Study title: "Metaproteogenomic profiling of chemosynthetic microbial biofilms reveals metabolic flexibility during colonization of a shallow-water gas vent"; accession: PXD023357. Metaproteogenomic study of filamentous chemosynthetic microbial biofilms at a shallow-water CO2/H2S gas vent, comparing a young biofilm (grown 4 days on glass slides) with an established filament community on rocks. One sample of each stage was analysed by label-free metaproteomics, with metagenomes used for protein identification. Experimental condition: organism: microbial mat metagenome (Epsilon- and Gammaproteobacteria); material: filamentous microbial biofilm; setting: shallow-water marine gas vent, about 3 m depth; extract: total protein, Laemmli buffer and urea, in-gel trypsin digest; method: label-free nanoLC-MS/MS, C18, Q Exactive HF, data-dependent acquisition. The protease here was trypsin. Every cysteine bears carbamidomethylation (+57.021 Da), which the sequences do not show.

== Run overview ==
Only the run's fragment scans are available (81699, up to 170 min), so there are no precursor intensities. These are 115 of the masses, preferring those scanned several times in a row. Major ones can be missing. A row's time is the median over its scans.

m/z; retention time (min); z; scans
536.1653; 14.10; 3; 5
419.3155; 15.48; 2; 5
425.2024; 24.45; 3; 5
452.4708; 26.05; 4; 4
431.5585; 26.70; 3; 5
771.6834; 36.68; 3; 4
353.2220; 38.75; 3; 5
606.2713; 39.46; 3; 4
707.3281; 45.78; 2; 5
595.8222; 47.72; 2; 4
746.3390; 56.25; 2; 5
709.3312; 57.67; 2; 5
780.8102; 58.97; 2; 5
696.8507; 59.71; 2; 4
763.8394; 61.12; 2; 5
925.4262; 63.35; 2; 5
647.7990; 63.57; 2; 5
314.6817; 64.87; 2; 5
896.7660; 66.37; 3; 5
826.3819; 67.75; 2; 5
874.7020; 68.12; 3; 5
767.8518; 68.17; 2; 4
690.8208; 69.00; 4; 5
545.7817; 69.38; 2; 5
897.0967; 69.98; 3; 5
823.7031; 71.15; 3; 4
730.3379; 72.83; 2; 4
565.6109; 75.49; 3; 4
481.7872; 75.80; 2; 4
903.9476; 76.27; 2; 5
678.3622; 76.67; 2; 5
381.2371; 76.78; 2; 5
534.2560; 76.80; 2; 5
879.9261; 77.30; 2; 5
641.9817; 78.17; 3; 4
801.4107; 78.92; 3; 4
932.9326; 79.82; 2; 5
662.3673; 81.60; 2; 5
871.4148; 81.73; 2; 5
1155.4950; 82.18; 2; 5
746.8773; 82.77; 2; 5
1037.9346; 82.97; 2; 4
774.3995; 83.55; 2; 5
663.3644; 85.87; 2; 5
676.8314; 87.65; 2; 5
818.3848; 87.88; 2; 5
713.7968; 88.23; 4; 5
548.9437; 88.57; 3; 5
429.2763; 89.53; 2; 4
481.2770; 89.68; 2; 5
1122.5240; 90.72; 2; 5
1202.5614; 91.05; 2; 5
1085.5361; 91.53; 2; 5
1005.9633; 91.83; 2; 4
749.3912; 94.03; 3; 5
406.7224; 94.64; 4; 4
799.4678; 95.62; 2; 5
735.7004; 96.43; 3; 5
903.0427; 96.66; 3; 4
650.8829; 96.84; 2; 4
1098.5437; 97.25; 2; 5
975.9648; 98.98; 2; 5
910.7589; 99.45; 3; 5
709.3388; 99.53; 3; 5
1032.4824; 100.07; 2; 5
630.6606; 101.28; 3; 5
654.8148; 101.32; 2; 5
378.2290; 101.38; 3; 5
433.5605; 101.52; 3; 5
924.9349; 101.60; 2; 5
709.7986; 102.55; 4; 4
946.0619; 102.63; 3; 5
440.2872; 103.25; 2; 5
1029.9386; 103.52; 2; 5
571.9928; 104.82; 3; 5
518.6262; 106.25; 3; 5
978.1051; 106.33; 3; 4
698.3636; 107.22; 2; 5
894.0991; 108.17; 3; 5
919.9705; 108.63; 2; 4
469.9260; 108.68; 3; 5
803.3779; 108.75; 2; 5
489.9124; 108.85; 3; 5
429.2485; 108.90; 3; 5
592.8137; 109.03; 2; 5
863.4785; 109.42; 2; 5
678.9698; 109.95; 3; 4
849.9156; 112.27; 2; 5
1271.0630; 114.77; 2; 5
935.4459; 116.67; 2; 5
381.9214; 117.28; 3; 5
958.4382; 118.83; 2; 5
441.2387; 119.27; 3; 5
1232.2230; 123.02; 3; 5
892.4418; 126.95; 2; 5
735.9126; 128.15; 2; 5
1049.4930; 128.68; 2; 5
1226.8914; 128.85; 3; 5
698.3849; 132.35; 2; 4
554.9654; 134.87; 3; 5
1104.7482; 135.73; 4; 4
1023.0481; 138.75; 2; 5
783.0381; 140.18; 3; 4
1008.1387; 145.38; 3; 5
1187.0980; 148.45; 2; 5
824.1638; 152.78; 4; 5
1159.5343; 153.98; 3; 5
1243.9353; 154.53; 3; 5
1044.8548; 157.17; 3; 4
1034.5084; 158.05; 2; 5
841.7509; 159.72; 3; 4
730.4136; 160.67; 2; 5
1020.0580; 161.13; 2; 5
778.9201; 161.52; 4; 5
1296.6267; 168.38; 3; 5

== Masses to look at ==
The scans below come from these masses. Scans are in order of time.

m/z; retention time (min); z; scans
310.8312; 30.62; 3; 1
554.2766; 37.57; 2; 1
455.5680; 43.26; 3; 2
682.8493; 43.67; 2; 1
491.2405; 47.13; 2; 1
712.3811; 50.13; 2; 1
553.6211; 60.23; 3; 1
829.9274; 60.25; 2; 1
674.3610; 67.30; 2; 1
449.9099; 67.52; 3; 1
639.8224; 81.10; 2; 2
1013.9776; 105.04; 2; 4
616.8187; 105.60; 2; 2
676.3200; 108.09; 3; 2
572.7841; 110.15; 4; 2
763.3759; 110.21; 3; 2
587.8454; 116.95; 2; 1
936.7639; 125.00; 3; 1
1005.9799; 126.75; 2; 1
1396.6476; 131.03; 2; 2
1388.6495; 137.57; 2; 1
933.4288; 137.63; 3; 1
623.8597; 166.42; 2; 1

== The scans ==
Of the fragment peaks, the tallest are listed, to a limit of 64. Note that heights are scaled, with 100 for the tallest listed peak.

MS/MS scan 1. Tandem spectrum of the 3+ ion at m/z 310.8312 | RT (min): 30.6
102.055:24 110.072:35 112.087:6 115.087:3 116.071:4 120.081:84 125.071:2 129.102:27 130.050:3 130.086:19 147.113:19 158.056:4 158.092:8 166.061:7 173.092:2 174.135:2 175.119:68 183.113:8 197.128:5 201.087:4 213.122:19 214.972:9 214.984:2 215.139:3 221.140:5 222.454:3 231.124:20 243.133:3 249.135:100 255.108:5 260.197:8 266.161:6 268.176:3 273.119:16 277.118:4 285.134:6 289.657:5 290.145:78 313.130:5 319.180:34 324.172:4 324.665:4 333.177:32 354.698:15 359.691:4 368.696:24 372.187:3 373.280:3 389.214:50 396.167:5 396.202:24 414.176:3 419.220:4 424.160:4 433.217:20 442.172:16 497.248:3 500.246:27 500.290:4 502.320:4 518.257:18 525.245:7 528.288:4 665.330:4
Ion assignments: 175.12 (y1); 290.15 (y2); 389.21 (y3); 518.26 (y4); 665.33 (y5); 266.16 (b2); 158.09 (y1-17); 273.12 (y2-17); 372.19 (y3-17); 500.25 (y4-18); 249.14 (b2-17); 125.07 (b2-17(2+)); 396.20 (b3-17); 525.25 (b4-17); 277.12 (internal FE); 285.13 (internal HF); 396.17 (internal HFE-18); 414.18 (internal HFE); 102.06 (imm E); 110.07 (imm H); 112.09 (imm R-17); 120.08 (imm F)
Likeliest peptide: KHFEVDR, 99%

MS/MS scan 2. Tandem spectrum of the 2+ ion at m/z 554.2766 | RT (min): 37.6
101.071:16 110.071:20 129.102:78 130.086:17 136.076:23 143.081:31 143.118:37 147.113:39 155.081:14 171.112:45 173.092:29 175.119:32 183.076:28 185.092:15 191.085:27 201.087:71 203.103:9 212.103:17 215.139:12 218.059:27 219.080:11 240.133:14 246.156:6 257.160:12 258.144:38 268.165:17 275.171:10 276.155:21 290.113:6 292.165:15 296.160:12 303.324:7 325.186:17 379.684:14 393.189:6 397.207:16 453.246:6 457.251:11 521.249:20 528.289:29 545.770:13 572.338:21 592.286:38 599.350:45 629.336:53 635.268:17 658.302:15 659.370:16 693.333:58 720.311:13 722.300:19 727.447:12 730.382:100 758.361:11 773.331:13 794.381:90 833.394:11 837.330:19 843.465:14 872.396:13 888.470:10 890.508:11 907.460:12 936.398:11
Ion assignments: 175.12 (y1); 246.16 (y2); 393.19 (y3); 521.25 (y4); 592.29 (y5); 693.33 (y6); 794.38 (y7); 907.46 (y8); 201.09 (b2); 457.25 (y4-64); 528.29 (y5-64); 629.34 (y6-64); 730.38 (y7-64); 843.47 (y8-64); 183.08 (b2-18); 296.16 (b3-18); 397.21 (b4-18); 173.09 (a2); 101.07 (imm Q)
Likeliest peptide: EAITTAQM(ox)AR, 99%

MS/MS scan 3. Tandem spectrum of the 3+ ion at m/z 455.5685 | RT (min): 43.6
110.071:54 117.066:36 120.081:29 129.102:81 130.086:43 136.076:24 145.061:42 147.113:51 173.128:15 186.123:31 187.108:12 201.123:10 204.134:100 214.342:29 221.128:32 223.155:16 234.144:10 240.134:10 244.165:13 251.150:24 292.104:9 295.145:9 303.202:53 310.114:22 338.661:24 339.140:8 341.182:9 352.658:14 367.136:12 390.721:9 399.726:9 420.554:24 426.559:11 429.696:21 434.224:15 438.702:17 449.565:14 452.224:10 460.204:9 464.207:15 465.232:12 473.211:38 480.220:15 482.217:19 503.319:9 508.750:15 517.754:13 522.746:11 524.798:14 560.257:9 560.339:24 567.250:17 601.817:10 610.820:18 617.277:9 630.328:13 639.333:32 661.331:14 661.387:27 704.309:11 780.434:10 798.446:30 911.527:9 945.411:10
Ion assignments: 147.11 (y1); 204.13 (y2); 303.20 (y3); 503.32 (y5); 560.34 (y6); 661.39 (y7); 798.45 (y8); 399.73 (y8(2+)); 911.53 (y9); 524.80 (y10(2+)); 610.82 (y12(2+)); 639.33 (y13(2+)); 426.56 (y13(3+)); 145.06 (b2); 567.25 (b6); 704.31 (b7); 352.66 (b7(2+)); 482.22 (b10(2+)); 129.10 (y1-18); 130.09 (y1-17); 186.12 (y2-18); 187.11 (y2-17); 780.43 (y8-18); 390.72 (y8-18(2+)); 601.82 (y12-18(2+)); 630.33 (y13-18(2+)); 945.41 (b10-18); 473.21 (b10-18(2+)); 522.75 (b11-18(2+)); 117.07 (a2); 449.57 (precursor-18(3+)); 173.13 (internal TV-28); 201.12 (internal TV); 223.16 (internal HL-28); 251.15 (internal HL); 310.11 (internal GDH); 367.14 (internal GGDH); 110.07 (imm H)
Likeliest peptide: SGGDHLHTGTVVGK, 99%

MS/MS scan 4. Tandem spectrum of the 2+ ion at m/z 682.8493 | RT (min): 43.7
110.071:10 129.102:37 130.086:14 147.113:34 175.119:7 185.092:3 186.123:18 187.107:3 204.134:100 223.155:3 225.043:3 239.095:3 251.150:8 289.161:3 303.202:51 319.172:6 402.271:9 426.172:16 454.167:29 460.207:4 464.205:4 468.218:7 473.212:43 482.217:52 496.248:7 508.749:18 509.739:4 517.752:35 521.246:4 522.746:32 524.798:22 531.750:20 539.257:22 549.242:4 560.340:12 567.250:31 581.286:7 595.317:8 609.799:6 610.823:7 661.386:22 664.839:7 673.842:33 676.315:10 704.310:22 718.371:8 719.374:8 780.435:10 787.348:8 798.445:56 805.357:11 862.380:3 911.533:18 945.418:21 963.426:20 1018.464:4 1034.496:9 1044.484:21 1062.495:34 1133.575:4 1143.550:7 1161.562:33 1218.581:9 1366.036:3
Same neutral mass as scan 3, at another charge and at about the same time. The peaks in common include that scan's y2, y3, y6, y7, y8, y9, y10(2+) and y12(2+).
Ion assignments: 147.11 (y1); 204.13 (y2); 303.20 (y3); 402.27 (y4); 560.34 (y6); 661.39 (y7); 798.45 (y8); 911.53 (y9); 524.80 (y10(2+)); 610.82 (y12(2+)); 454.17 (b5); 567.25 (b6); 704.31 (b7); 805.36 (b8); 862.38 (b9); 963.43 (b10); 482.22 (b10(2+)); 1062.50 (b11); 531.75 (b11(2+)); 1161.56 (b12); 581.29 (b12(2+)); 1218.58 (b13); 609.80 (b13(2+)); 129.10 (y1-18); 130.09 (y1-17); 186.12 (y2-18); 187.11 (y2-17); 780.44 (y8-18); 549.24 (b6-18); 787.35 (b8-18); 945.42 (b10-18); 473.21 (b10-18(2+)); 1044.48 (b11-18); 522.75 (b11-18(2+)); 1143.55 (b12-18); 426.17 (a5); 539.26 (a6); 676.32 (a7); 1034.50 (a11); 1133.58 (a12); 673.84 (precursor-18(2+)); 223.16 (internal HL-28); 251.15 (internal HL); 110.07 (imm H)
Likeliest peptide: SGGDHLHTGTVVGK, 99%

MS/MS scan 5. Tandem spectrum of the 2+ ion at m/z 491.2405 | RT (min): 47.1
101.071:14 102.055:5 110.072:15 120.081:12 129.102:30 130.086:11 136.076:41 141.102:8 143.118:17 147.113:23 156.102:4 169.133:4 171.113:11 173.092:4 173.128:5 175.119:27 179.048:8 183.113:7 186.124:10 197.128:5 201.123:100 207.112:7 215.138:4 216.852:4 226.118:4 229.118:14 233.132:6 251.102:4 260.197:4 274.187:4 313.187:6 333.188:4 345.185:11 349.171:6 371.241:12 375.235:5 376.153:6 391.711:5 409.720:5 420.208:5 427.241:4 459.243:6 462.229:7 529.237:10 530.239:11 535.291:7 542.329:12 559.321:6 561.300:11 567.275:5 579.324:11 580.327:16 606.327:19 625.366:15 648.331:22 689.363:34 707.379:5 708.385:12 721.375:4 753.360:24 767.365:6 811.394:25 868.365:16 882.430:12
Ion assignments: 147.11 (y1); 260.20 (y2); 535.29 (y4); 606.33 (y5); 753.36 (y6); 229.12 (b2); 376.15 (b3); 129.10 (y1-18); 130.09 (y1-17); 542.33 (y5-64); 689.36 (y6-64); 201.12 (a2); 459.24 (precursor-64(2+)); 101.07 (imm Q)
Likeliest peptide: DIM(ox)AM(ox)QLK, 99%

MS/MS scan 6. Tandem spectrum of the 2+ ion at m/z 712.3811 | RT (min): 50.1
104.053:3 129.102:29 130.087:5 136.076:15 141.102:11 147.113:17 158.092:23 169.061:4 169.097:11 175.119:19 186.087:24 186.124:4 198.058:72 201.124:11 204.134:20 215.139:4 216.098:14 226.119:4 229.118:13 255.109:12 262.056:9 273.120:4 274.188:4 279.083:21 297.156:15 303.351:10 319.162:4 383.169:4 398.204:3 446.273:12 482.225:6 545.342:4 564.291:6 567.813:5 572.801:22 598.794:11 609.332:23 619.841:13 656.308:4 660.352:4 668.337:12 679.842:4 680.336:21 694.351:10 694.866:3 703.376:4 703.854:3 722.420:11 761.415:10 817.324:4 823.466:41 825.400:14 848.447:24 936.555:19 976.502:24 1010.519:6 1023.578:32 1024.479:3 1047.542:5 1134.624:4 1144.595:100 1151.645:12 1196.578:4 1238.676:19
Ion assignments: 147.11 (y1); 446.27 (y4); 609.33 (y5); 722.42 (y6); 823.47 (y7); 936.56 (y8); 1023.58 (y9); 1151.65 (y10); 1238.68 (y11); 619.84 (y11(2+)); 186.09 (b2); 273.12 (b3); 129.10 (y1-18); 130.09 (y1-17); 1134.62 (y10-17); 567.81 (y10-17(2+)); 169.06 (b2-17); 255.11 (b3-18); 383.17 (b4-18); 158.09 (a2); 703.38 (precursor-18(2+)); 136.08 (imm Y)
Likeliest peptide: NASQSITIYGNKK, 99%
Probable co-eluting peptide: LDADGKTELYDGK, 2+, precursor 712.85. Ions: 204.13 (y2); 229.12 (b2); 319.16 (y3); 482.23 (y4); 825.40 (y7); 1010.52 (y9); 1196.58 (y11)

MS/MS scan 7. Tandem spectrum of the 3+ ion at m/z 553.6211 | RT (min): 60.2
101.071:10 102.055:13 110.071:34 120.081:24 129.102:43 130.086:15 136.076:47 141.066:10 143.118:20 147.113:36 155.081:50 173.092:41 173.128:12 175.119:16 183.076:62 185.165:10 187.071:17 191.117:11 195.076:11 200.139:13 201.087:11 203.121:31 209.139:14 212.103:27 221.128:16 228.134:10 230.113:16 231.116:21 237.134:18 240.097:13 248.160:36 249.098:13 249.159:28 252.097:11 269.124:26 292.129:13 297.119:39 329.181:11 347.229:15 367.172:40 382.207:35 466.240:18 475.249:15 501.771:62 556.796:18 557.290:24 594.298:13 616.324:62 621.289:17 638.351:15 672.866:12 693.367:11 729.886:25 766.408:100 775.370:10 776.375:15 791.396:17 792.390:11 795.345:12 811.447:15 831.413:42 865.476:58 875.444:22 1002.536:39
Ion assignments: 147.11 (y1); 248.16 (y2); 347.23 (y3); 638.35 (y5); 766.41 (y7); 865.48 (y8); 1002.54 (y9); 501.77 (y9(2+)); 616.32 (y11(2+)); 672.87 (y12(2+)); 729.89 (y14(2+)); 201.09 (b2); 129.10 (y1-18); 130.09 (y1-17); 556.80 (y10-18(2+)); 557.29 (y10-17(2+)); 183.08 (b2-18); 240.10 (b3-18); 297.12 (b4-18); 875.44 (b9-18); 102.06 (a1); 173.09 (a2); 230.11 (a3); 200.14 (internal QV-28); 209.14 (internal HV-28); 228.13 (internal QV); 237.13 (internal HV); 292.13 (internal YQ); 329.18 (internal QVT); 367.17 (internal TQH); 466.24 (internal TQHV); 101.07 (imm Q); 110.07 (imm H); 136.08 (imm Y)
Likeliest peptide: EAGGITQHVGAYQVTK, 99%

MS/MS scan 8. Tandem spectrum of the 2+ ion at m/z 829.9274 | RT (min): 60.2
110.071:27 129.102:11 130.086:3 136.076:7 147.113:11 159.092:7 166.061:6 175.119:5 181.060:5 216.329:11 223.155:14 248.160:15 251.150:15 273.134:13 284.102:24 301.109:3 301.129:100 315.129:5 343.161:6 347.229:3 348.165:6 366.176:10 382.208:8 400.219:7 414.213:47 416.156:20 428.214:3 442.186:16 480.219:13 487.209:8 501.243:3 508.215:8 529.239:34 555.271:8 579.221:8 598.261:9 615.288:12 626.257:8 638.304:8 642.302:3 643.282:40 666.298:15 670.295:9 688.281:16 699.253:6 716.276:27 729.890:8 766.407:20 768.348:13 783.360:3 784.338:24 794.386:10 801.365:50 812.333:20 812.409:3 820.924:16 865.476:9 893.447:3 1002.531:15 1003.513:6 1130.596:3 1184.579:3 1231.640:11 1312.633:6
Same neutral mass as scan 7, in a different charge state and at about the same time. Shared peaks include scan 7's y1, y2, y3, y7, y8, y9 and y14(2+).
Ion assignments: 147.11 (y1); 248.16 (y2); 347.23 (y3); 766.41 (y7); 865.48 (y8); 1002.53 (y9); 1130.60 (y10); 1231.64 (y11); 729.89 (y14(2+)); 315.13 (b4); 428.21 (b5); 794.39 (b8); 893.45 (b9); 1184.58 (b12); 1312.63 (b13); 129.10 (y1-18); 130.09 (y1-17); 400.22 (a5); 820.92 (precursor-18(2+)); 110.07 (imm H); 136.08 (imm Y)
Likeliest peptide: EAGGITQHVGAYQVTK, 99%

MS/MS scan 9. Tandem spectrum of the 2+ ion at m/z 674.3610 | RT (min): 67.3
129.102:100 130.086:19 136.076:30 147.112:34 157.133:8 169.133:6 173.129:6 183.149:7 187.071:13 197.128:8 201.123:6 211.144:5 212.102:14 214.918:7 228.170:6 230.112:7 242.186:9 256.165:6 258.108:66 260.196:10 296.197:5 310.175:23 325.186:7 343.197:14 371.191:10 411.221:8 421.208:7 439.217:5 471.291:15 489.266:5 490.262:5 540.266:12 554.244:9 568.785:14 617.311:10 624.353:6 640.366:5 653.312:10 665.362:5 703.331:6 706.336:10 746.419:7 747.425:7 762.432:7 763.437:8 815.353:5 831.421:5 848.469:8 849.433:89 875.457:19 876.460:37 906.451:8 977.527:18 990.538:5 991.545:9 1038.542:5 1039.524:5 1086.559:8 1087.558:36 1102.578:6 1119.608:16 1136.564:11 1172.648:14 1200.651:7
Ion assignments: 147.11 (y1); 310.18 (y2); 439.22 (y3); 554.24 (y4); 653.31 (y5); 849.43 (y7); 977.53 (y8); 489.27 (y8(2+)); 187.07 (b2); 258.11 (b3); 371.19 (b4); 1038.54 (b10); 129.10 (y1-18); 130.09 (y1-17); 421.21 (y3-18); 831.42 (y7-18); 230.11 (a3); 343.20 (a4); 169.13 (internal PV-28); 197.13 (internal PV); 242.19 (internal LK); 296.20 (internal PVV); 411.22 (internal PVVD); 540.27 (internal PVVDE); 703.33 (internal PVVDEY); 136.08 (imm Y)
Likeliest peptide: ADALKPVVDEYK, 99%

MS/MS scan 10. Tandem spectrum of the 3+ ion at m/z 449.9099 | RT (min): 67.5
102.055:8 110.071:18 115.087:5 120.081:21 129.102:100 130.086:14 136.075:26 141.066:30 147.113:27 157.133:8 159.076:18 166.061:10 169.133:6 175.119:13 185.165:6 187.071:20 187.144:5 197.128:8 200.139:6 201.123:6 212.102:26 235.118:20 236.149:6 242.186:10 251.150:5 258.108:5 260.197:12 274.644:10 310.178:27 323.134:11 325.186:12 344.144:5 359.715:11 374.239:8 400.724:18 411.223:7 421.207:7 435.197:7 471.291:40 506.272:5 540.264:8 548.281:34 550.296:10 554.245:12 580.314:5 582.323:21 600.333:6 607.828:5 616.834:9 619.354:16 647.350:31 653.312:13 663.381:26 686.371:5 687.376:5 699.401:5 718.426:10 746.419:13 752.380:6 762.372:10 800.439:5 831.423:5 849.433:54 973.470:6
The same neutral mass as scan 9, in a different charge state and at about the same time. Recurring here: scan 9's b2, b3, y1, y2, y4, y5 and y7.
Ion assignments: 147.11 (y1); 310.18 (y2); 554.25 (y4); 653.31 (y5); 752.38 (y6); 849.43 (y7); 187.07 (b2); 258.11 (b3); 129.10 (y1-18); 130.09 (y1-17); 421.21 (y3-18); 831.42 (y7-18); 159.08 (a2); 344.14 (internal VDE); 411.22 (internal PVVD); 540.26 (internal PVVDE); 102.06 (imm E); 136.08 (imm Y)
Likeliest peptide: ADALKPVVDEYK, 99%

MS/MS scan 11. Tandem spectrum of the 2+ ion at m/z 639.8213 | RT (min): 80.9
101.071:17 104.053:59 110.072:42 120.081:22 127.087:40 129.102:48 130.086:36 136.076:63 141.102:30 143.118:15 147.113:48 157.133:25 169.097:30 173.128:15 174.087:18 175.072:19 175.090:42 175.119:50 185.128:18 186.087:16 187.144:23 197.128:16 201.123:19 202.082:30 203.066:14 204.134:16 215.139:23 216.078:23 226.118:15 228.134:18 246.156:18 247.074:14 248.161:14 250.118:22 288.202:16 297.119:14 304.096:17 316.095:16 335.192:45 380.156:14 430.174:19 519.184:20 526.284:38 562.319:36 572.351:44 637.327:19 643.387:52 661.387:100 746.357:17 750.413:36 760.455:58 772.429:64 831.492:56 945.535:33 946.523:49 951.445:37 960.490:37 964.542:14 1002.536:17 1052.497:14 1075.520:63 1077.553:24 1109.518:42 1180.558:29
Ion assignments: 147.11 (y1); 248.16 (y2); 335.19 (y3); 562.32 (y5); 661.39 (y6); 760.46 (y7); 831.49 (y8); 945.54 (y9); 203.07 (b2); 519.18 (b5); 129.10 (y1-18); 130.09 (y1-17); 316.10 (b3-18); 175.07 (a2); 104.05 (imm M)
Likeliest peptide: DSMNAVVNISTK, 99%

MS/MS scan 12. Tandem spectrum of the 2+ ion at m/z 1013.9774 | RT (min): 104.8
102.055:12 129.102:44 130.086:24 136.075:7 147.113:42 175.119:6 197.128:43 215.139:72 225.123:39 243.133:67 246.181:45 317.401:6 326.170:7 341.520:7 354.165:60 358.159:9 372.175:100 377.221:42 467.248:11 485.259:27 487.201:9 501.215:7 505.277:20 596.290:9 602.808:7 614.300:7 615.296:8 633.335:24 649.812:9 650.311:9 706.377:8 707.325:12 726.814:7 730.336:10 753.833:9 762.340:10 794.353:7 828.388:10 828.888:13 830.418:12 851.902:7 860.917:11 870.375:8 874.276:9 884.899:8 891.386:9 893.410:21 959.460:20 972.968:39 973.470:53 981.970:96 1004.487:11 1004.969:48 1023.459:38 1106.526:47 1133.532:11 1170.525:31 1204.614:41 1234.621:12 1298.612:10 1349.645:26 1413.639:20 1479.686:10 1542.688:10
Ion assignments: 147.11 (y1); 246.18 (y2); 377.22 (y3); 505.28 (y4); 633.34 (y6); 1023.46 (y9); 1170.53 (y10); 1298.61 (y11); 649.81 (y11(2+)); 1413.64 (y12); 707.33 (y12(2+)); 1542.69 (y13); 828.39 (y14(2+)); 243.13 (b2); 372.18 (b3); 485.26 (b4); 614.30 (b5); 1004.49 (b8); 1133.53 (b9); 891.39 (b15(2+)); 129.10 (y1-18); 130.09 (y1-17); 830.42 (y8-64); 959.46 (y9-64); 1106.53 (y10-64); 1234.62 (y11-64); 1349.65 (y12-64); 225.12 (b2-18); 354.17 (b3-18); 467.25 (b4-18); 596.29 (b5-18); 102.06 (a1); 215.14 (a2); 981.97 (precursor-64(2+)); 1004.97 (precursor-18(2+)); 358.16 (internal LED); 487.20 (internal ELED); 650.31 (y11(2+)+i); 828.89 (y14(2+)+i)
Likeliest peptide: EIELEDKFENM(ox)GAQMVK, 99%

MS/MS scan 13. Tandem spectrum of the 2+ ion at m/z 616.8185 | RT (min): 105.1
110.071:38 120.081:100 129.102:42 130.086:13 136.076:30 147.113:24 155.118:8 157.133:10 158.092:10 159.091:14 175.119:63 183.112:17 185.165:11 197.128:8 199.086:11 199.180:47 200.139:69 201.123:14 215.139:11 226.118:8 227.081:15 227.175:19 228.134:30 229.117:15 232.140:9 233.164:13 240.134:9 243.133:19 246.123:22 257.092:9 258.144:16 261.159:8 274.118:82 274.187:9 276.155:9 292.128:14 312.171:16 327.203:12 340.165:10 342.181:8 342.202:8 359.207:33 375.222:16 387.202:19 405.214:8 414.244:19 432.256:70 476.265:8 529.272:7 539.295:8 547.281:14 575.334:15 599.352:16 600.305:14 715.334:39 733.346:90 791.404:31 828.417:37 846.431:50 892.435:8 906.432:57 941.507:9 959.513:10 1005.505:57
Ion assignments: 175.12 (y1); 232.14 (y2); 476.27 (y4); 575.33 (y5); 791.40 (y7); 906.43 (y8); 1005.51 (y9); 228.13 (b2); 327.20 (b3); 158.09 (y1-17); 387.20 (y7-18(2+)); 200.14 (a2)
Likeliest peptide: NLVDSEVMLGR, 99%

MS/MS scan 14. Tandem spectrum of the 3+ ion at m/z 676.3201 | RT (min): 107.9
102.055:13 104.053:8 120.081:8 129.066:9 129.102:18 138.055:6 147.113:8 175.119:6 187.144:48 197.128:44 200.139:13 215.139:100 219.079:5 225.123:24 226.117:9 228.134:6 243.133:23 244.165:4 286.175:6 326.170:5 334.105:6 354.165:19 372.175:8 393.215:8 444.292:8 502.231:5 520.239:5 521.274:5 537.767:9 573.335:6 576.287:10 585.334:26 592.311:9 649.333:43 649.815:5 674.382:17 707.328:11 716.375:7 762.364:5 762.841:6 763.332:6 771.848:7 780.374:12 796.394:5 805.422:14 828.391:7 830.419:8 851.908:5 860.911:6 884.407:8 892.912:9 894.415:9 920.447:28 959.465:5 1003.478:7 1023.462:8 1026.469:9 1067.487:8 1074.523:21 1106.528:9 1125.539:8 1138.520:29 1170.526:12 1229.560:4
The same neutral mass as scan 12, at another charge, but 3 min later. A modification may sit on another residue here, which would move the fragments between the two sites. Recurring here: scan 12's b2, b3, y1, y9, y10, y11(2+), y12(2+) and y14(2+).
Ion assignments: 147.11 (y1); 393.22 (y3); 521.27 (y4); 592.31 (y5); 649.33 (y6); 780.37 (y7); 894.42 (y8); 1023.46 (y9); 1170.53 (y10); 649.82 (y11(2+)); 707.33 (y12(2+)); 771.85 (y13(2+)); 828.39 (y14(2+)); 892.91 (y15(2+)); 243.13 (b2); 372.18 (b3); 129.10 (y1-18); 585.33 (y6-64); 716.38 (y7-64); 830.42 (y8-64); 959.47 (y9-64); 1106.53 (y10-64); 762.84 (y13-18(2+)); 763.33 (y13-17(2+)); 796.39 (y14-64(2+)); 860.91 (y15-64(2+)); 225.12 (b2-18); 354.17 (b3-18); 1229.56 (b10-18); 102.06 (a1); 215.14 (a2); 129.07 (internal GA); 520.24 (internal EDKF); 104.05 (imm M); 120.08 (imm F)
Likeliest peptide: EIELEDKFENMGAQM(ox)VK, 99%

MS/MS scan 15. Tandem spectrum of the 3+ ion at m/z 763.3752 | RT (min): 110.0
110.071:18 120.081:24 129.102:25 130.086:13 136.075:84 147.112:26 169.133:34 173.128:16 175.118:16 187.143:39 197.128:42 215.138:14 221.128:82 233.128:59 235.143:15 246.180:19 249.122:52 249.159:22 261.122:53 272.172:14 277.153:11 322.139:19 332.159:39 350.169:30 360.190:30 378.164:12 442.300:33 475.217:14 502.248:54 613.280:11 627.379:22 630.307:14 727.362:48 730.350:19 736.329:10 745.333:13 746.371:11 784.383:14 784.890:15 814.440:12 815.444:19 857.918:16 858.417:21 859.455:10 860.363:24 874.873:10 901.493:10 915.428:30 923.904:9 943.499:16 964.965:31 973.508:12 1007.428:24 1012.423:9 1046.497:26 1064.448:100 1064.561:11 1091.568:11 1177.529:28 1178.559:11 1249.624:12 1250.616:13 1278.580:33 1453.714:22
Ion assignments: 147.11 (y1); 246.18 (y2); 173.13 (y3(2+)); 442.30 (y4); 627.38 (y6); 901.49 (y8); 1064.56 (y9); 1453.71 (y12); 727.36 (y12(2+)); 784.38 (y13(2+)); 857.92 (y14(2+)); 915.43 (y15(2+)); 964.97 (y16(2+)); 1046.50 (y17(2+)); 730.35 (y18(3+)); 197.13 (b2); 360.19 (b3); 923.90 (b15(2+)); 129.10 (y1-18); 130.09 (y1-17); 169.13 (a2); 378.16 (internal YVD); 475.22 (internal PYVD); 736.33 (internal PYVDFN); 110.07 (imm H); 120.08 (imm F); 136.08 (imm Y); 784.89 (y13(2+)+i); 858.42 (y14(2+)+i)
Likeliest peptide: VPYVDFNPYEYHHGQPVVK, 99%

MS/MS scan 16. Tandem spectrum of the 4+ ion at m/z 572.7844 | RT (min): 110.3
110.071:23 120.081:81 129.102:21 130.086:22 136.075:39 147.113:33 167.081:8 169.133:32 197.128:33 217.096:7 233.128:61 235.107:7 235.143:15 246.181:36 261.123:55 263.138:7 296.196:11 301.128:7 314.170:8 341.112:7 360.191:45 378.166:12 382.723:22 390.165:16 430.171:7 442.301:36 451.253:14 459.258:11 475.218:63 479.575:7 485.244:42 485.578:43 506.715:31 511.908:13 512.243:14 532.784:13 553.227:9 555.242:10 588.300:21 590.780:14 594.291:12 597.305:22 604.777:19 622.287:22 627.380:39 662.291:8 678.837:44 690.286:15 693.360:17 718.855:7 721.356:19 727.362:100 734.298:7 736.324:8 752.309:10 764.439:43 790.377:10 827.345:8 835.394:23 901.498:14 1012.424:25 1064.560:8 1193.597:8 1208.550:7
The same neutral mass as scan 15, at another charge and at about the same time. Shared peaks include scan 15's b3, y1, y2, y4, y6, y8, y9 and y12(2+).
Ion assignments: 147.11 (y1); 246.18 (y2); 442.30 (y4); 627.38 (y6); 764.44 (y7); 382.72 (y7(2+)); 901.50 (y8); 451.25 (y8(2+)); 1064.56 (y9); 532.78 (y9(2+)); 1193.60 (y10); 597.31 (y10(2+)); 678.84 (y11(2+)); 727.36 (y12(2+)); 485.24 (y12(3+)); 197.13 (b2); 360.19 (b3); 459.26 (b4); 721.36 (b6); 835.39 (b7); 129.10 (y1-18); 130.09 (y1-17); 588.30 (y10-18(2+)); 718.86 (y12-17(2+)); 169.13 (a2); 693.36 (a6); 233.13 (internal PY-28); 235.14 (internal YV-28); 261.12 (internal PY); 263.14 (internal YV); 296.20 (internal PVV); 301.13 (internal YH); 378.17 (internal YVD); 390.17 (internal PYE); 430.17 (internal EYH); 475.22 (internal PYVD); 553.23 (internal PYEY); 622.29 (internal PYVDF); 690.29 (internal PYEYH); 736.32 (internal PYVDFN); 827.35 (internal PYEYHH); 110.07 (imm H); 120.08 (imm F); 136.08 (imm Y); 485.58 (y12(3+)+i)
Likeliest peptide: VPYVDFNPYEYHHGQPVVK, 99%

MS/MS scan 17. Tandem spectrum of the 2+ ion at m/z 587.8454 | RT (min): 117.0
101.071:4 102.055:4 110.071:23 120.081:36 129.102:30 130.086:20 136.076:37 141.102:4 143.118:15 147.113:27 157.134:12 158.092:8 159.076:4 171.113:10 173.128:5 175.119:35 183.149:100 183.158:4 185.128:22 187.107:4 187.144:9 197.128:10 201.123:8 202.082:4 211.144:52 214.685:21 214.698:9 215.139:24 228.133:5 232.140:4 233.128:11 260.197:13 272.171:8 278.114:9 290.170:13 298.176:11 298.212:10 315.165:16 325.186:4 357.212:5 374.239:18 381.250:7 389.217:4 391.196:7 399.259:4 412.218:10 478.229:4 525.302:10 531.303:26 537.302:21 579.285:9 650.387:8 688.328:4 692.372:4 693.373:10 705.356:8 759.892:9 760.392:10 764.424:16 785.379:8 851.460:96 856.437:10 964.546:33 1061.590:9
Ion assignments: 147.11 (y1); 260.20 (y2); 374.24 (y3); 537.30 (y4); 650.39 (y5); 764.42 (y6); 851.46 (y7); 964.55 (y8); 1061.59 (y9); 531.30 (y9(2+)); 211.14 (b2); 525.30 (b5); 129.10 (y1-18); 130.09 (y1-17); 357.21 (y3-17); 183.15 (a2); 173.13 (internal IS-28); 201.12 (internal IS); 202.08 (internal SN); 228.13 (internal NI); 278.11 (internal YN); 298.18 (internal PIS); 315.17 (internal ISN); 391.20 (internal NIY); 412.22 (internal PISN); 478.23 (internal SNIY); 136.08 (imm Y)
Likeliest peptide: LPISNIYNIK, 99%

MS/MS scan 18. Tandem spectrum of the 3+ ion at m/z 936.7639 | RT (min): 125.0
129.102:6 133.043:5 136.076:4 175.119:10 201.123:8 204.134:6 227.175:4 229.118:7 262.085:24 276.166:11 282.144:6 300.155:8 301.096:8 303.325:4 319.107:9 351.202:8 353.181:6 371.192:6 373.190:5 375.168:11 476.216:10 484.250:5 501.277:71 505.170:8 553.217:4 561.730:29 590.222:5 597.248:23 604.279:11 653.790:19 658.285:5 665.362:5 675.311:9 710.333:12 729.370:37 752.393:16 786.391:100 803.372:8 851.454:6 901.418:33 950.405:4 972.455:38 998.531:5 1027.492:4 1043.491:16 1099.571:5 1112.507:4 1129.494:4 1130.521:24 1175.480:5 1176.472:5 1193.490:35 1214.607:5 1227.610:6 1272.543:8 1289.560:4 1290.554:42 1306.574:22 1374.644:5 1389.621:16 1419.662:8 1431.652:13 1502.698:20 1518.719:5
Ion assignments: 175.12 (y1); 276.17 (y2); 501.28 (y4); 729.37 (y6); 786.39 (y7); 901.42 (y8); 972.46 (y9); 1043.49 (y10); 1130.52 (y11); 1290.55 (y12); 1389.62 (y13); 1502.70 (y14); 262.09 (b2); 375.17 (b3); 476.22 (b4); 604.28 (b6); 675.31 (b7); 803.37 (b8); 950.41 (b9); 1193.49 (b12); 1306.57 (b13); 1419.66 (b14); 1518.72 (b15); 484.25 (y4-17); 1112.51 (y11-18); 1272.54 (y12-18); 658.29 (b7-17); 1129.49 (b12-64); 1175.48 (b12-18); 1176.47 (b12-17); 227.18 (internal IL); 301.10 (internal CSA-18); 319.11 (internal CSA); 373.19 (internal LVC); 133.04 (imm C(cam))
Likeliest peptide: NM(ox)ITGAAQM(ox)DGAILVCSAADGPMPQTR, 99%

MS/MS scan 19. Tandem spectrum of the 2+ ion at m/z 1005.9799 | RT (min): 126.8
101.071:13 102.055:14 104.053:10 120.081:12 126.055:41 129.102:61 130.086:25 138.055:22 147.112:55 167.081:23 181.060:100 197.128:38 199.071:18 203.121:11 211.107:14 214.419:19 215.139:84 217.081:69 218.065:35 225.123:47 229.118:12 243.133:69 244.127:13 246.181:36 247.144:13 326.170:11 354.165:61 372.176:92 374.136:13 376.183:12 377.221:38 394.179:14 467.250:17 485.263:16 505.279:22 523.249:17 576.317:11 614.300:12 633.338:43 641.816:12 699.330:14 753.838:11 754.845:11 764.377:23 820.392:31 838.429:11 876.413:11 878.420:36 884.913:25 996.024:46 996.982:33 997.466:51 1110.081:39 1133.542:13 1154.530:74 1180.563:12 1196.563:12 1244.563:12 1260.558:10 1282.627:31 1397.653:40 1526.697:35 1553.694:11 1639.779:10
Relative to scan 14, the neutral mass is about 15.99 Da lighter. Shared peaks include scan 14's b2, b3 and y1. Shifted by that mass: that scan's y3 to 377.22, y4 to 505.28, y5 to 576.32, y6 to 633.34, y7 to 764.38.
Ion assignments: 147.11 (y1); 246.18 (y2); 377.22 (y3); 505.28 (y4); 576.32 (y5); 633.34 (y6); 764.38 (y7); 878.42 (y8); 1154.53 (y10); 1282.63 (y11); 641.82 (y11(2+)); 1397.65 (y12); 699.33 (y12(2+)); 1526.70 (y13); 1639.78 (y14); 820.39 (y14(2+)); 884.91 (y15(2+)); 243.13 (b2); 372.18 (b3); 485.26 (b4); 614.30 (b5); 1133.54 (b9); 753.84 (b13(2+)); 129.10 (y1-18); 130.09 (y1-17); 754.85 (y13-18(2+)); 225.12 (b2-18); 354.17 (b3-18); 467.25 (b4-18); 102.06 (a1); 215.14 (a2); 997.47 (precursor-17(2+)); 244.13 (internal DK); 101.07 (imm Q); 104.05 (imm M); 120.08 (imm F)
Likeliest peptide: EIELEDKFENMGAQMVK, 99%

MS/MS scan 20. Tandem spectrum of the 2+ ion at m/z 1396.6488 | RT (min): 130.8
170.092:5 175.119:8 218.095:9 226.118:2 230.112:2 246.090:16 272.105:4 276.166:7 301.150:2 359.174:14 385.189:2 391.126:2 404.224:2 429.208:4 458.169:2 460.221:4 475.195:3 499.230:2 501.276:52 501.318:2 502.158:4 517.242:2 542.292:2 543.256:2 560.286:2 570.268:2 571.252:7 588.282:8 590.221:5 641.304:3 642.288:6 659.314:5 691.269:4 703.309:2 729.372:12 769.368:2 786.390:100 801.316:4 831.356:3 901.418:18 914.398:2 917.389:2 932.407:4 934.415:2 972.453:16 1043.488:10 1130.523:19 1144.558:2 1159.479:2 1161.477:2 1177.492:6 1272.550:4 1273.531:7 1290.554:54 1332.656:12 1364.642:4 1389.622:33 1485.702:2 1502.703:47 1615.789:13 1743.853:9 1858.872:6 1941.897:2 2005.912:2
Against scan 18, this peptide measures about 15.99 Da lighter. The peaks in common include that scan's y7, y8, y9, y10, y11, y12, y13 and y14. Moved by the same mass: that scan's b3 to 359.17, b4 to 460.22, b6 to 588.28, b7 to 659.31, b9 to 934.42.
Ion assignments: 175.12 (y1); 276.17 (y2); 404.22 (y3); 501.28 (y4); 729.37 (y6); 786.39 (y7); 901.42 (y8); 972.45 (y9); 1043.49 (y10); 1130.52 (y11); 1290.55 (y12); 1389.62 (y13); 1502.70 (y14); 1615.79 (y15); 1743.85 (y17); 1858.87 (y18); 2005.91 (y19); 246.09 (b2); 359.17 (b3); 460.22 (b4); 517.24 (b5); 588.28 (b6); 659.31 (b7); 934.42 (b9); 1177.49 (b12); 1941.90 (y19-64); 499.23 (b5-18); 570.27 (b6-18); 571.25 (b6-17); 641.30 (b7-18); 642.29 (b7-17); 769.37 (b8-18); 917.39 (b9-17); 1159.48 (b12-18); 1485.70 (b15-17); 218.10 (a2); 560.29 (a6); 1364.64 (precursor-64(2+)); 226.12 (internal PQ); 230.11 (internal QT); 301.15 (internal TGAA); 391.13 (internal QM(ox)D)
Likeliest peptide: NMITGAAQM(ox)DGAILVCSAADGPMPQTR, 99%

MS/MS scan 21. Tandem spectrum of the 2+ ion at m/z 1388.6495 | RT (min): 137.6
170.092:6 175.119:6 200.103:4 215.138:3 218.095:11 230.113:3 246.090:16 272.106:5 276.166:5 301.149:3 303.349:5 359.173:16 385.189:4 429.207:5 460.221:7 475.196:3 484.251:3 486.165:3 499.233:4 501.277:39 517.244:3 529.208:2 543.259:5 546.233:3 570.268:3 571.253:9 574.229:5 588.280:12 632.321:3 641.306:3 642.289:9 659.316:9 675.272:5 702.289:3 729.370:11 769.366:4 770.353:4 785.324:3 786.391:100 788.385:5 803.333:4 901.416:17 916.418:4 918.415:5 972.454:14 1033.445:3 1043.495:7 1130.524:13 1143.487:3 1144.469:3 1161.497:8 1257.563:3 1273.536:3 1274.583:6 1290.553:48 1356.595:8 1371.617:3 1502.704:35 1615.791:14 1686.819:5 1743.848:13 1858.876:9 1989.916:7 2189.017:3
Compared with scan 20, this peptide measures about 16.00 Da lighter. Shared peaks include that scan's y9, y10, y11, y12, y14, y15, y17 and y18. Shifted by that mass: scan 20's b9 to 918.42, b12 to 1161.50, y19 to 1989.92.
Ion assignments: 175.12 (y1); 276.17 (y2); 501.28 (y4); 632.32 (y5); 729.37 (y6); 786.39 (y7); 901.42 (y8); 972.45 (y9); 1043.50 (y10); 1130.52 (y11); 1290.55 (y12); 1502.70 (y14); 1615.79 (y15); 1686.82 (y16); 1743.85 (y17); 1858.88 (y18); 1989.92 (y19); 2189.02 (y21); 246.09 (b2); 359.17 (b3); 460.22 (b4); 517.24 (b5); 588.28 (b6); 659.32 (b7); 918.42 (b9); 1033.45 (b10); 1161.50 (b12); 1274.58 (b13); 484.25 (y4-17); 1273.54 (y12-17); 1371.62 (y13-18); 499.23 (b5-18); 570.27 (b6-18); 571.25 (b6-17); 641.31 (b7-18); 642.29 (b7-17); 769.37 (b8-18); 770.35 (b8-17); 1143.49 (b12-18); 1144.47 (b12-17); 1257.56 (b13-17); 218.10 (a2); 200.10 (internal AQ); 215.14 (internal IT); 230.11 (internal QT); 301.15 (internal TGAA)
Likeliest peptide: NMITGAAQMDGAILVCSAADGPMPQTR, 99%

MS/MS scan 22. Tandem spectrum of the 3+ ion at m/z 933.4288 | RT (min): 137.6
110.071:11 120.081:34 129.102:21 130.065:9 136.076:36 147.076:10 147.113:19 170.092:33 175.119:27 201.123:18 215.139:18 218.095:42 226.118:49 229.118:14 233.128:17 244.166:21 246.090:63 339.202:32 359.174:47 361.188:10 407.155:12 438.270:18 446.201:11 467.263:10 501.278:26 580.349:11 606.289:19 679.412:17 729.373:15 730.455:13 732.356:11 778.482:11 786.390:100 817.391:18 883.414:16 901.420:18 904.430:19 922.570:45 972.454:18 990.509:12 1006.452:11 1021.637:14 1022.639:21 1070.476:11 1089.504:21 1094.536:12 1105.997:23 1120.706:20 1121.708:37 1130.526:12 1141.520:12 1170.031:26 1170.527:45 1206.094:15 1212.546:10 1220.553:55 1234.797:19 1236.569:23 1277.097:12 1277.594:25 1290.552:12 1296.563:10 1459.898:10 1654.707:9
Relative to scan 21, this peptide measures about 21.98 Da heavier. Recurring here: that scan's y1, y4, y6, y7, y8, y9, y11 and y12. Moved by the same mass: that scan's b13 to 1296.56.
Ion assignments: 175.12 (y1); 501.28 (y4); 729.37 (y6); 786.39 (y7); 901.42 (y8); 972.45 (y9); 1130.53 (y11); 1290.55 (y12); 1006.45 (y19(2+)); 1070.48 (y20(2+)); 1106.00 (y21(2+)); 1141.52 (y22(2+)); 1170.03 (y23(2+)); 1220.55 (y24(2+)); 1277.10 (y25(2+)); 246.09 (b2); 359.17 (b3); 1296.56 (b13); 883.41 (y8-18); 218.10 (a2); 1170.53 (y23(2+)+i); 1277.59 (y25(2+)+i)
Likeliest peptide: NMITGAAQMDGAILVCSAADGPMPQTR with a sodium ion in place of a proton (+21.982 Da) (unlocalised), 90%

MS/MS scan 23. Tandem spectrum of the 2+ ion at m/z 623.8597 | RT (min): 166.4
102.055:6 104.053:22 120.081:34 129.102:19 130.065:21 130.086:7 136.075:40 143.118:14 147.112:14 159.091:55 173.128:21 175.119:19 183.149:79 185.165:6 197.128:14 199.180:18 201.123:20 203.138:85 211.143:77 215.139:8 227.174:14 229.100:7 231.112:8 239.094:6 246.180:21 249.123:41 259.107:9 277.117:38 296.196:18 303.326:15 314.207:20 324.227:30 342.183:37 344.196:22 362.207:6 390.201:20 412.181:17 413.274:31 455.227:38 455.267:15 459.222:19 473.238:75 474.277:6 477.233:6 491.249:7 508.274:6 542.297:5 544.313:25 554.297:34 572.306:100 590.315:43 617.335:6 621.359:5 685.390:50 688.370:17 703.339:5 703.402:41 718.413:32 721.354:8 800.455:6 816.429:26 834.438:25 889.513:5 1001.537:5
Ion assignments: 203.14 (y2); 413.27 (y4); 544.31 (y5); 277.12 (b2); 390.20 (b3); 491.25 (b4); 590.32 (b5); 703.40 (b6); 834.44 (b7); 259.11 (b2-18); 473.24 (b4-18); 572.31 (b5-18); 685.39 (b6-18); 816.43 (b7-18); 102.06 (a1); 249.12 (a2); 362.21 (a3); 173.13 (internal TV-28); 183.15 (internal PI-28); 197.13 (internal IT-18); 199.18 (internal II-28); 201.12 (internal TV); 211.14 (internal PI); 215.14 (internal IT); 227.17 (internal II); 229.10 (internal MP); 296.20 (internal ITV-18); 314.21 (internal ITV); 324.23 (internal PII); 342.18 (internal IMP); 455.27 (internal IMPI); 104.05 (imm M); 120.08 (imm F)
Likeliest peptide: EFITVIMPIIA, 95%

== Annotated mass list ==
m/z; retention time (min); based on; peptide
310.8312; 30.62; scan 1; KHFEVDR
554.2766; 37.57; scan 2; EAITTAQM(ox)AR
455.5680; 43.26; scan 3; SGGDHLHTGTVVGK
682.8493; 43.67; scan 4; SGGDHLHTGTVVGK
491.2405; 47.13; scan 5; DIM(ox)AM(ox)QLK
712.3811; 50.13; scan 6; NASQSITIYGNKK
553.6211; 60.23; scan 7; EAGGITQHVGAYQVTK
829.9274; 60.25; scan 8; EAGGITQHVGAYQVTK
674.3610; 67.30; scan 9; ADALKPVVDEYK
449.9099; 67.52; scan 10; ADALKPVVDEYK
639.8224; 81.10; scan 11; DSMNAVVNISTK
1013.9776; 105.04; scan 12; EIELEDKFENM(ox)GAQMVK
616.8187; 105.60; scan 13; NLVDSEVMLGR
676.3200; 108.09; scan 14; EIELEDKFENMGAQM(ox)VK
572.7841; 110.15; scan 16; VPYVDFNPYEYHHGQPVVK
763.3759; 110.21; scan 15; VPYVDFNPYEYHHGQPVVK
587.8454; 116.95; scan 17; LPISNIYNIK
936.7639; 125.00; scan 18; NM(ox)ITGAAQM(ox)DGAILVCSAADGPMPQTR
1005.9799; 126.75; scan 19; EIELEDKFENMGAQMVK
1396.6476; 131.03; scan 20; NMITGAAQM(ox)DGAILVCSAADGPMPQTR
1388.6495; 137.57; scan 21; NMITGAAQMDGAILVCSAADGPMPQTR
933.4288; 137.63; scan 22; NMITGAAQMDGAILVCSAADGPMPQTR with a sodium ion in place of a proton (+21.982 Da) (unlocalised)
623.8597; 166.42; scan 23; EFITVIMPIIA